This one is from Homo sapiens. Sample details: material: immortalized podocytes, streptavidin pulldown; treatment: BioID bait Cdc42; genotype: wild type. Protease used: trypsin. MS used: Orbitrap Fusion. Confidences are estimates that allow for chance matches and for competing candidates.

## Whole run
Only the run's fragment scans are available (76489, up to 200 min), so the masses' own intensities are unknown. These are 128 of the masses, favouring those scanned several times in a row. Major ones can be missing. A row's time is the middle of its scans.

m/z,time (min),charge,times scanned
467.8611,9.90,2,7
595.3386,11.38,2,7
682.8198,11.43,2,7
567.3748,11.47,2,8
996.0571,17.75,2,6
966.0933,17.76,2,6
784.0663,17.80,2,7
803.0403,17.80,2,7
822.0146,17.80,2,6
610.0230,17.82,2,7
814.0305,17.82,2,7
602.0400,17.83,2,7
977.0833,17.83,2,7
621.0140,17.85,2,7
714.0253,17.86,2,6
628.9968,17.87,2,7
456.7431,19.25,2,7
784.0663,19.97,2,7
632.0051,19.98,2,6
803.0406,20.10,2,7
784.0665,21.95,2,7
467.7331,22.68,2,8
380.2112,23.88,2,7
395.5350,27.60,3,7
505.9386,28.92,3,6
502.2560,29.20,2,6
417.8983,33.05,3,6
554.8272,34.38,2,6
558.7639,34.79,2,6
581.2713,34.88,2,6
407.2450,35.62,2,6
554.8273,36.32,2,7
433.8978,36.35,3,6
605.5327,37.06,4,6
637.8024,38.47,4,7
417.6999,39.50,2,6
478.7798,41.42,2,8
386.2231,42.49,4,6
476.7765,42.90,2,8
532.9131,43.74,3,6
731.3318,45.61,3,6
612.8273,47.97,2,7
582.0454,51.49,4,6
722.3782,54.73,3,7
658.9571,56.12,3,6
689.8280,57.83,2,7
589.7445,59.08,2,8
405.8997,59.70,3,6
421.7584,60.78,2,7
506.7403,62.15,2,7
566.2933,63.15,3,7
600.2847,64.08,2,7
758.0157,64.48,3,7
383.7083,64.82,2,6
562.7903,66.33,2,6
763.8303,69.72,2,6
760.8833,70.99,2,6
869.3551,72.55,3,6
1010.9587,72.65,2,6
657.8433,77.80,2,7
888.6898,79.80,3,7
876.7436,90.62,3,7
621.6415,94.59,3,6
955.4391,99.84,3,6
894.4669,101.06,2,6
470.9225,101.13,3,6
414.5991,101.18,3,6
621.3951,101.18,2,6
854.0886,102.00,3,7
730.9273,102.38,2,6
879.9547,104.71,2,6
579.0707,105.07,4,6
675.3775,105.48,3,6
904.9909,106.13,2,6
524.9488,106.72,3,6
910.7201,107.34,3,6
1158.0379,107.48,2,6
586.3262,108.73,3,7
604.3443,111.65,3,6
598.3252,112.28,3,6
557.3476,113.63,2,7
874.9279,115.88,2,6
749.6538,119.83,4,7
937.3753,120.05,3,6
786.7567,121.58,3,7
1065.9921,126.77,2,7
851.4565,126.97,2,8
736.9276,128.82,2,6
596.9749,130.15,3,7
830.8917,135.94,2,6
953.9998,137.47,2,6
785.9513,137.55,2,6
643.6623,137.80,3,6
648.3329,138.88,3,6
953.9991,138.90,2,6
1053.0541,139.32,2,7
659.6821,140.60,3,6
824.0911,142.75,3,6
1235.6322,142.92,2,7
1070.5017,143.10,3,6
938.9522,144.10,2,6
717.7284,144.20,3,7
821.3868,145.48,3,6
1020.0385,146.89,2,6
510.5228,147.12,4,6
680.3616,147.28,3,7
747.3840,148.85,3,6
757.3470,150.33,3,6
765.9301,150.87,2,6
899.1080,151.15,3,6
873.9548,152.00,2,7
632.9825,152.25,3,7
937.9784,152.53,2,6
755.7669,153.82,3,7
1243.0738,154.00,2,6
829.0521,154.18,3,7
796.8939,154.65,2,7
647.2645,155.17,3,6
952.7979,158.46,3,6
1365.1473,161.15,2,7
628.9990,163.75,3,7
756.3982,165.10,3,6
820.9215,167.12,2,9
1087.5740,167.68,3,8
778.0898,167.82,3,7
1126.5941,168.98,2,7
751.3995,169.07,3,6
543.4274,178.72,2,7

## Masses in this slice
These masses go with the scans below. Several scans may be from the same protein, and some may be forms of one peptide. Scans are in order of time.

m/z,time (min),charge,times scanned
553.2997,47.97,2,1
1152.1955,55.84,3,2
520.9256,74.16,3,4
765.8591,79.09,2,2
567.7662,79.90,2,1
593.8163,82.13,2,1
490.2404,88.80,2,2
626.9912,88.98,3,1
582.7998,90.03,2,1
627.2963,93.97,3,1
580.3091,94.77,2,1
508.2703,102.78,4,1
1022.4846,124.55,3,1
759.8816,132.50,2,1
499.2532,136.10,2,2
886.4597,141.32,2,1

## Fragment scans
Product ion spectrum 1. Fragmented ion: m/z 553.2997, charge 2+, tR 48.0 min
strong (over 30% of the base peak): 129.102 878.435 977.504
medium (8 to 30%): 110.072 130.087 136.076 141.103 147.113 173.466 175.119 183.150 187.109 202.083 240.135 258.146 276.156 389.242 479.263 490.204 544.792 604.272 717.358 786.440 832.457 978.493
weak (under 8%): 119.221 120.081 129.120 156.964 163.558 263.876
Possible sequences: {"KVC[Carboxymethyl]TNIIEK": "99%"}
From: Myoferlin (MYOF, Q9NZM1)
Ions assigned: 147.11: y1 | 276.16: y2 | 389.24: y3 | 878.44: y7 | 977.50: y8 | 604.27: b5 | 717.36: b6 | 129.10: y1-18 | 130.09: y1-17 | 258.15: y2-18 | 544.79: parent-17(2+)

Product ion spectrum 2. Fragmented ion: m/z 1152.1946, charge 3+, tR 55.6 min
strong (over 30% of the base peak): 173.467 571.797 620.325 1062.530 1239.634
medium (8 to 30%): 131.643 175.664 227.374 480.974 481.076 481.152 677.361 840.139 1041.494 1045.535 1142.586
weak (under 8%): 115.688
Possible sequences: unknown

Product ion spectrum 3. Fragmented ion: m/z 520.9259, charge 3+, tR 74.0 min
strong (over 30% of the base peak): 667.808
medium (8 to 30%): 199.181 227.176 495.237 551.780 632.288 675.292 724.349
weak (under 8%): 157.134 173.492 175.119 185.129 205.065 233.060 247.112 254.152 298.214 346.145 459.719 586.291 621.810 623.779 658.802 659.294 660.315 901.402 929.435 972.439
Possible sequences: {"LLAC[Carboxymethyl]IASRPGQC[Carboxymethyl]GR": "99%"}
From: Small ribosomal subunit protein eS8 (RPS8, P62241)
Ions assigned: 175.12: y1 | 675.29: y6 | 459.72: y8(2+) | 495.24: y9(2+) | 551.78: y10(2+) | 632.29: y11(2+) | 667.81: y12(2+) | 724.35: y13(2+) | 227.18: b2 | 298.21: b3 | 901.40: y8-17 | 972.44: y9-17 | 623.78: y11-17(2+) | 658.80: y12-18(2+) | 659.29: y12-17(2+) | 199.18: a2 | 157.13: internal LA-28 | 185.13: internal LA | 205.07: internal AC[Carboxymethyl]-28 | 233.06: internal AC[Carboxymethyl] | 346.15: internal LAC[Carboxymethyl]

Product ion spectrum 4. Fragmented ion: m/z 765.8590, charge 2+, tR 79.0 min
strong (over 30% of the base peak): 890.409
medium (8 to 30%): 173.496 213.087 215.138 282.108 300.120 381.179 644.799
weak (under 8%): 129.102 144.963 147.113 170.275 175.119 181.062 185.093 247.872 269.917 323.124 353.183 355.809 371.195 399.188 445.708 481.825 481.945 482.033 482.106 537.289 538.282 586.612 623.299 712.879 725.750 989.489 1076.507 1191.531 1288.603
Possible sequences: {"ELPDSVPQEC[Carboxymethyl]TVR": "99%"}
From: Myoferlin (MYOF, Q9NZM1)
Ions assigned: 175.12: y1 | 890.41: y7 | 445.71: y7(2+) | 989.49: y8 | 1076.51: y9 | 1191.53: y10 | 1288.60: y11 | 644.80: y11(2+) | 623.30: b6-18 | 215.14: a2 | 185.09: internal PD-28 | 213.09: internal PD | 282.11: internal PDS-18 | 300.12: internal PDS | 399.19: internal PDSV

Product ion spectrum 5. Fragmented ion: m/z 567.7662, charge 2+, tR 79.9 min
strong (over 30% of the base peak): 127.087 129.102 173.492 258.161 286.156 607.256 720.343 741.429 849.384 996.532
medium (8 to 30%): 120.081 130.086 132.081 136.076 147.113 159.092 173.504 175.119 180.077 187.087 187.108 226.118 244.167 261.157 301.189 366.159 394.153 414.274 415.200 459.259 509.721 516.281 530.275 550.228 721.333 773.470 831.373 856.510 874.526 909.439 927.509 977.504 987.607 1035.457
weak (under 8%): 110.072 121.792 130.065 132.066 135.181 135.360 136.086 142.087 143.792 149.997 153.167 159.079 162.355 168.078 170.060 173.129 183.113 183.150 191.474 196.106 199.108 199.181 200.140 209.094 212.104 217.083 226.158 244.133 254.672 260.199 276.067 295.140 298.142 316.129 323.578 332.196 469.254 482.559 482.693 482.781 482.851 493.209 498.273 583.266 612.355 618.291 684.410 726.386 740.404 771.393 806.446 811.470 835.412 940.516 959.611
Possible sequences: {"VWELGGC[Carboxymethyl]ANK": "99%"}
From: Signal recognition particle receptor subunit alpha (SRPRA, P08240)
Ions assigned: 147.11: y1 | 261.16: y2 | 332.20: y3 | 493.21: y4 | 550.23: y5 | 607.26: y6 | 720.34: y7 | 849.38: y8 | 1035.46: y9 | 286.16: b2 | 415.20: b3 | 129.10: y1-18 | 130.09: y1-17 | 244.13: y2-17 | 831.37: y8-18 | 509.72: y9-17(2+) | 258.16: a2 | 276.07: internal GGC[Carboxymethyl] | 159.09: Imm-W

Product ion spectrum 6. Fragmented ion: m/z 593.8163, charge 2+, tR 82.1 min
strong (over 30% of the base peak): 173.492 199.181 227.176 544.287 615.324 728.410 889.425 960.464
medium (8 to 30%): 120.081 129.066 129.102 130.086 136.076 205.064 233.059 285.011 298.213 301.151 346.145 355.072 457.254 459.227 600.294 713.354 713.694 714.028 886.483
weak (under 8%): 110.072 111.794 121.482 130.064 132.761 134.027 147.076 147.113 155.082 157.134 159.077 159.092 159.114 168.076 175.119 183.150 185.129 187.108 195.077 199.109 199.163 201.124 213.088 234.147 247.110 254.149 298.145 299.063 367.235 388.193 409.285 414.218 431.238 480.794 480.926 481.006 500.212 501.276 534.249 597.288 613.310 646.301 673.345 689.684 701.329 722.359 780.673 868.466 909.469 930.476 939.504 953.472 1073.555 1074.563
Relative to scan 3, the neutral mass is about 374.14 Da lighter. The peaks in common include scan 3's b2 and b3. Shifted by that mass: that scan's y6 to 301.15 (y3 here).
Possible sequences: {"LLAC[Carboxymethyl]IASRPGQ": "99%"}
From: Small ribosomal subunit protein eS8 (RPS8, P62241)
Ions assigned: 147.08: y1 | 301.15: y3 | 457.25: y4 | 544.29: y5 | 615.32: y6 | 728.41: y7 | 889.43: y8 | 960.46: y9 | 1073.56: y10 | 227.18: b2 | 298.21: b3 | 459.23: b4 | 886.48: b8 | 129.07: y1-18 | 868.47: b8-18 | 199.18: a2 | 155.08: internal PG | 157.13: internal LA-28 | 159.08: internal AS | 185.13: internal LA | 205.06: internal AC[Carboxymethyl]-28 | 233.06: internal AC[Carboxymethyl] | 346.15: internal LAC[Carboxymethyl] | 1074.56: y10 isotope

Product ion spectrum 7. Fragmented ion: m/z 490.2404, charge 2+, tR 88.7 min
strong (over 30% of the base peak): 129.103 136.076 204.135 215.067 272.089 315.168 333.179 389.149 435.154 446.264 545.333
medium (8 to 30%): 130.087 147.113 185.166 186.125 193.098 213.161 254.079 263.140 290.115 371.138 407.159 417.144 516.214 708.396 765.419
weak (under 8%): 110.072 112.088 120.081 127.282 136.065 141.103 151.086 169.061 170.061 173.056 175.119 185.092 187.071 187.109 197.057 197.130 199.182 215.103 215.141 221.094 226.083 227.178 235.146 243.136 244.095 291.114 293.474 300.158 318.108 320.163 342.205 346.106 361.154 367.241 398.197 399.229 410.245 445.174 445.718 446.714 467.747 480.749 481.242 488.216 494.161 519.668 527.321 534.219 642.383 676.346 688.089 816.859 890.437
Possible sequences: {"[Formyl]-ADGYVLEGK": "80%", "other": "20%"}
From: Small ribosomal subunit protein eS8 (RPS8, P62241), if the peptide is right
Ions assigned: 147.11: y1 | 204.14: y2 | 333.18: y3 | 446.26: y4 | 545.33: y5 | 708.40: y6 | 765.42: y7 | 215.07: b2 | 272.09: b3 | 435.15: b4 | 534.22: b5 | 129.10: y1-18 | 130.09: y1-17 | 186.13: y2-18 | 187.11: y2-17 | 315.17: y3-18 | 527.32: y5-18 | 197.06: b2-18 | 254.08: b3-18 | 417.14: b4-18 | 516.21: b5-18 | 187.07: a2 | 244.10: a3 | 407.16: a4 | 481.24: parent-18(2+) | 173.06: internal DG | 185.17: internal VL-28 | 193.10: internal GY-28 | 213.16: internal VL | 215.14: internal LE-28 | 221.09: internal GY | 235.15: internal YV-28 | 243.14: internal LE | 263.14: internal YV | 300.16: internal LEG | 320.16: internal GYV | 342.21: internal VLE | 399.23: internal VLEG | 136.08: Imm-Y

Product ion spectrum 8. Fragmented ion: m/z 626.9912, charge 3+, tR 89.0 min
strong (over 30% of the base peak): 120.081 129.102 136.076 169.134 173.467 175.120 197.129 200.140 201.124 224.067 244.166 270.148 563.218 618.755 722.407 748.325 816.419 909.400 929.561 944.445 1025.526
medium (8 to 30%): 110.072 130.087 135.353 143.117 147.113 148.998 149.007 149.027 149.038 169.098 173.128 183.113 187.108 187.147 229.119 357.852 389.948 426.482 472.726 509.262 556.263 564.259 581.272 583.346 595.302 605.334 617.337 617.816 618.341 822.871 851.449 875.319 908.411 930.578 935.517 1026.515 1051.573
Possible sequences: no reliable match

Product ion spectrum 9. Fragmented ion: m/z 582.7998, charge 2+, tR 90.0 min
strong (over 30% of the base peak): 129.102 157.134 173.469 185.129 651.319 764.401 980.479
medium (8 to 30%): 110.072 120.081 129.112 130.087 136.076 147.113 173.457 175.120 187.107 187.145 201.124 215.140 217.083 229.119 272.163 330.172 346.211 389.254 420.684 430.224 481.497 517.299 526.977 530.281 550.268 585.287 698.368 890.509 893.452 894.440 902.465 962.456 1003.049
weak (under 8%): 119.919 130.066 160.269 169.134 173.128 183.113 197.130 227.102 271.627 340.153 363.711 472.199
Possible sequences: {"ALSELTTC[Carboxymethyl]LR": "99%"}
From: Stromal interaction molecule 2 (STIM2, Q9P246)
Ions assigned: 175.12: y1 | 550.27: y4 | 651.32: y5 | 764.40: y6 | 893.45: y7 | 980.48: y8 | 185.13: b2 | 272.16: b3 | 962.46: y8-18 | 698.37: b7-18 | 157.13: a2

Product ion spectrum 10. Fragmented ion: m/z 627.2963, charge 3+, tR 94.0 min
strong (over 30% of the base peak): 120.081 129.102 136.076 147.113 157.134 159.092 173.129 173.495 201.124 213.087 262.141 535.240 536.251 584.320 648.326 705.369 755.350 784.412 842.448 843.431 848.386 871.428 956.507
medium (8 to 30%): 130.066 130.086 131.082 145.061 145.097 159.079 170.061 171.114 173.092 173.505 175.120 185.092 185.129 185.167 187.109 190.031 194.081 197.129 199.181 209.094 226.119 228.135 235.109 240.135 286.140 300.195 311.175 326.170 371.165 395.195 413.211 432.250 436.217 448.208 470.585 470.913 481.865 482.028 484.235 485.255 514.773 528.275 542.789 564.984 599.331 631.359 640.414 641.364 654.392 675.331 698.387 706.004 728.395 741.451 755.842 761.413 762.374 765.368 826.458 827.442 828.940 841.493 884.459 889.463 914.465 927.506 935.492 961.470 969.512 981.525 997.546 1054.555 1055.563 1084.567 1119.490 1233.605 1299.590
Possible sequences: {"ALWC[Carboxymethyl]SEDKQILSADDK": "99%"}
From: Serine-threonine kinase receptor-associated protein (STRAP, Q9Y3F4)
Ions assigned: 147.11: y1 | 262.14: y2 | 448.21: y4 | 535.24: y5 | 648.33: y6 | 761.41: y7 | 889.46: y8 | 755.35: y13(2+) | 848.39: y14(2+) | 185.13: b2 | 1119.49: b9 | 129.10: y1-18 | 130.09: y1-17 | 157.13: a2 | 159.09: Imm-W

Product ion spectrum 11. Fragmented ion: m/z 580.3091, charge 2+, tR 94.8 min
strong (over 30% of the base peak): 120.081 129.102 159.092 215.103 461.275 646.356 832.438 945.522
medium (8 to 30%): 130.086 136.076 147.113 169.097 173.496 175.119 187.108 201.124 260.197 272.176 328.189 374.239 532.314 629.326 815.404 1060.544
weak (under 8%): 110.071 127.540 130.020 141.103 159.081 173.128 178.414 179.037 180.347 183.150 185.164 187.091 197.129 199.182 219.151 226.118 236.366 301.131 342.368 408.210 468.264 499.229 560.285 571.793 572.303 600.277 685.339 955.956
Possible sequences: {"VDLWNASNLK": "99%"}
From: Ras GTPase-activating protein 3 (RASA3, Q14644)
Ions assigned: 147.11: y1 | 260.20: y2 | 374.24: y3 | 461.28: y4 | 532.31: y5 | 646.36: y6 | 832.44: y7 | 945.52: y8 | 1060.54: y9 | 215.10: b2 | 328.19: b3 | 129.10: y1-18 | 130.09: y1-17 | 629.33: y6-17 | 815.40: y7-17 | 408.21: y7-17(2+) | 187.11: a2 | 571.79: parent-17(2+) | 301.13: internal WN | 159.09: Imm-W

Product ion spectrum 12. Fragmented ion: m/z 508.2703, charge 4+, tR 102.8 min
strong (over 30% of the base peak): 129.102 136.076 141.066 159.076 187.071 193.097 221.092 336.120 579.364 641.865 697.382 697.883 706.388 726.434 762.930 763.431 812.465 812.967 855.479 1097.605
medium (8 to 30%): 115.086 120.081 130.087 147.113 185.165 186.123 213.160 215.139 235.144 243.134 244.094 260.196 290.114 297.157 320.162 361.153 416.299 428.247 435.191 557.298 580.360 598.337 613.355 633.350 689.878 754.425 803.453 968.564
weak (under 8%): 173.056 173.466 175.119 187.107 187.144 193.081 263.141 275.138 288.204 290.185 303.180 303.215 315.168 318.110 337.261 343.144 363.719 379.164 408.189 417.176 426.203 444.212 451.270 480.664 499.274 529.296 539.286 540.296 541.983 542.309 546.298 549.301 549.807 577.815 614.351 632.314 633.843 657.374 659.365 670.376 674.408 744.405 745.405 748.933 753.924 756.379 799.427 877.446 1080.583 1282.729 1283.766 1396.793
Possible sequences: {"ADGYVLEGKELEFYLRK": "99%"}
From: Small ribosomal subunit protein eS8 (RPS8, P62241)
Ions assigned: 147.11: y1 | 303.22: y2 | 416.30: y3 | 579.36: y4 | 290.19: y4(2+) | 726.43: y5 | 363.72: y5(2+) | 855.48: y6 | 428.25: y6(2+) | 968.56: y7 | 1097.61: y8 | 549.30: y8(2+) | 613.36: y9(2+) | 1282.73: y10 | 641.87: y10(2+) | 706.39: y11(2+) | 762.93: y12(2+) | 812.47: y13(2+) | 541.98: y13(3+) | 187.07: b2 | 244.09: b3 | 129.10: y1-18 | 130.09: y1-17 | 1080.58: y8-17 | 540.30: y8-18(2+) | 633.35: y10-17(2+) | 697.38: y11-18(2+) | 753.92: y12-18(2+) | 803.45: y13-18(2+) | 159.08: a2 | 173.06: internal DG | 185.17: internal VL-28 | 186.12: internal GK | 193.10: internal GY-28 | 213.16: internal VL | 215.14: internal LE-28 | 221.09: internal GY | 235.14: internal YV-28 | 243.13: internal LE | 263.14: internal YV | 297.16: internal EGK-18 | 315.17: internal EGK | 320.16: internal GYV | 336.12: internal DGY | 435.19: internal DGYV | 444.21: internal EGKE | 120.08: Imm-F | 136.08: Imm-Y | 549.81: y8(2+) isotope | 697.88: y11-18(2+) isotope | 754.43: y12-18(2+) isotope | 763.43: y12(2+) isotope | 812.97: y13(2+) isotope

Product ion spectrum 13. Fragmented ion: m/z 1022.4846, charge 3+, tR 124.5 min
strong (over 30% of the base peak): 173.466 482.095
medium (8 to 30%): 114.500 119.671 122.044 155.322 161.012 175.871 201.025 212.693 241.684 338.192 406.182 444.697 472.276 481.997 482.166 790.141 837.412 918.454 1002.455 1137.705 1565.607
Possible sequences: no reliable match

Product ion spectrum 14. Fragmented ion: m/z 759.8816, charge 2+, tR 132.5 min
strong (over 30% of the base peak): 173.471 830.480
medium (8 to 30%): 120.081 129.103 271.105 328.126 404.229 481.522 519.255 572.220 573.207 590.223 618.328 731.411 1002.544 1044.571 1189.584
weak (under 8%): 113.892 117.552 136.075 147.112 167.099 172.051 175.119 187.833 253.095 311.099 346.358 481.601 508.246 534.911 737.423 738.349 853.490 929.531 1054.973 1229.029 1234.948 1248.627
Possible sequences: {"[Formyl]-NQGFDVVLVDTAGR": "90%"}
From: Signal recognition particle receptor subunit alpha (SRPRA, P08240)
Ions assigned: 175.12: y1 | 404.23: y4 | 519.26: y5 | 618.33: y6 | 731.41: y7 | 830.48: y8 | 929.53: y9 | 1044.57: y10 | 271.11: b2 | 328.13: b3 | 590.22: b5 | 253.10: b2-18 | 311.10: b3-17 | 572.22: b5-18 | 120.08: Imm-F

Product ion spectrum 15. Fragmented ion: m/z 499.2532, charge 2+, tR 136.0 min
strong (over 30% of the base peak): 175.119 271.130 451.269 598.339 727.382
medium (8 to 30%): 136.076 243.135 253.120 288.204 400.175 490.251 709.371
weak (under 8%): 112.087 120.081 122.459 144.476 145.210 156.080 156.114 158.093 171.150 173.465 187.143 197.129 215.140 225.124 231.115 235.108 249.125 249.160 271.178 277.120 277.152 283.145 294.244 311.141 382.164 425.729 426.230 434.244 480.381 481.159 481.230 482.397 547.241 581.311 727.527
Possible sequences: {"[Formyl]-ELEFYLR": "85%", "other": "15%"}
From: Small ribosomal subunit protein eS8 (RPS8, P62241)
Ions assigned: 175.12: y1 | 288.20: y2 | 451.27: y3 | 598.34: y4 | 727.38: y5 | 271.13: b2 | 400.18: b3 | 547.24: b4 | 158.09: y1-17 | 271.18: y2-17 | 434.24: y3-17 | 581.31: y4-17 | 709.37: y5-18 | 253.12: b2-18 | 382.16: b3-18 | 243.14: a2 | 490.25: parent-18(2+) | 249.13: internal EF-28 | 277.12: internal EF | 283.15: internal FY-28 | 311.14: internal FY | 112.09: Imm-R-17 | 120.08: Imm-F | 136.08: Imm-Y

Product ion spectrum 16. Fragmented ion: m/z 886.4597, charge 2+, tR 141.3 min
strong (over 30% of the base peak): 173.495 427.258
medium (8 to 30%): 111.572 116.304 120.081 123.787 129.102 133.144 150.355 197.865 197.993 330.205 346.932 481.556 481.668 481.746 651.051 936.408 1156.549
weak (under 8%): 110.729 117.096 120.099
Possible sequences: {"GAAPESSLITFEAAPPTL": "60%", "other": "40%"}
From: Transmembrane protein 115 (TMEM115, Q12893), if the peptide is right
Ions assigned: 330.21: y3 | 427.26: y4 | 120.08: Imm-F

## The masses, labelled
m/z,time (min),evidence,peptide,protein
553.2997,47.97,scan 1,KVC[Carboxymethyl]TNIIEK,MYOF
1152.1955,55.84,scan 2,not assigned,-
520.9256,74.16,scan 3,LLAC[Carboxymethyl]IASRPGQC[Carboxymethyl]GR,RPS8
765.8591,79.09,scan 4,ELPDSVPQEC[Carboxymethyl]TVR,MYOF
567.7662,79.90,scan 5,VWELGGC[Carboxymethyl]ANK,SRPRA
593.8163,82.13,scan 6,LLAC[Carboxymethyl]IASRPGQ,RPS8
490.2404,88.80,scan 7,[Formyl]-ADGYVLEGK (uncertain),"RPS8, if the peptide is right"
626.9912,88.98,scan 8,not assigned,-
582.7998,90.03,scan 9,ALSELTTC[Carboxymethyl]LR,STIM2
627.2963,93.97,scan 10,ALWC[Carboxymethyl]SEDKQILSADDK,STRAP
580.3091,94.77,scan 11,VDLWNASNLK,RASA3
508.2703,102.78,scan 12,ADGYVLEGKELEFYLRK,RPS8
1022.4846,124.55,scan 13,not assigned,-
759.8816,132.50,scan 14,[Formyl]-NQGFDVVLVDTAGR,SRPRA
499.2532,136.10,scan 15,[Formyl]-ELEFYLR,RPS8
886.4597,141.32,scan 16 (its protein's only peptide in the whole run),GAAPESSLITFEAAPPTL (uncertain),"TMEM115, if the peptide is right (rests on one peptide)"

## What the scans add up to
- Scans 1 and 4: 2 peptides of Myoferlin (MYOF, Q9NZM1). These scans cover residues 407-415 and 1544-1556 of its 2061 residues.
- Scans 3, 6, 12 and 15: 4 peptides of Small ribosomal subunit protein eS8 (RPS8, P62241). These scans cover residues 171-201 of its 208 residues. Scan 7 may belong here too.
- Scans 5 and 14: 2 peptides of Signal recognition particle receptor subunit alpha (SRPRA, P08240). These scans cover residues 247-256 and 511-524 of its 638 residues.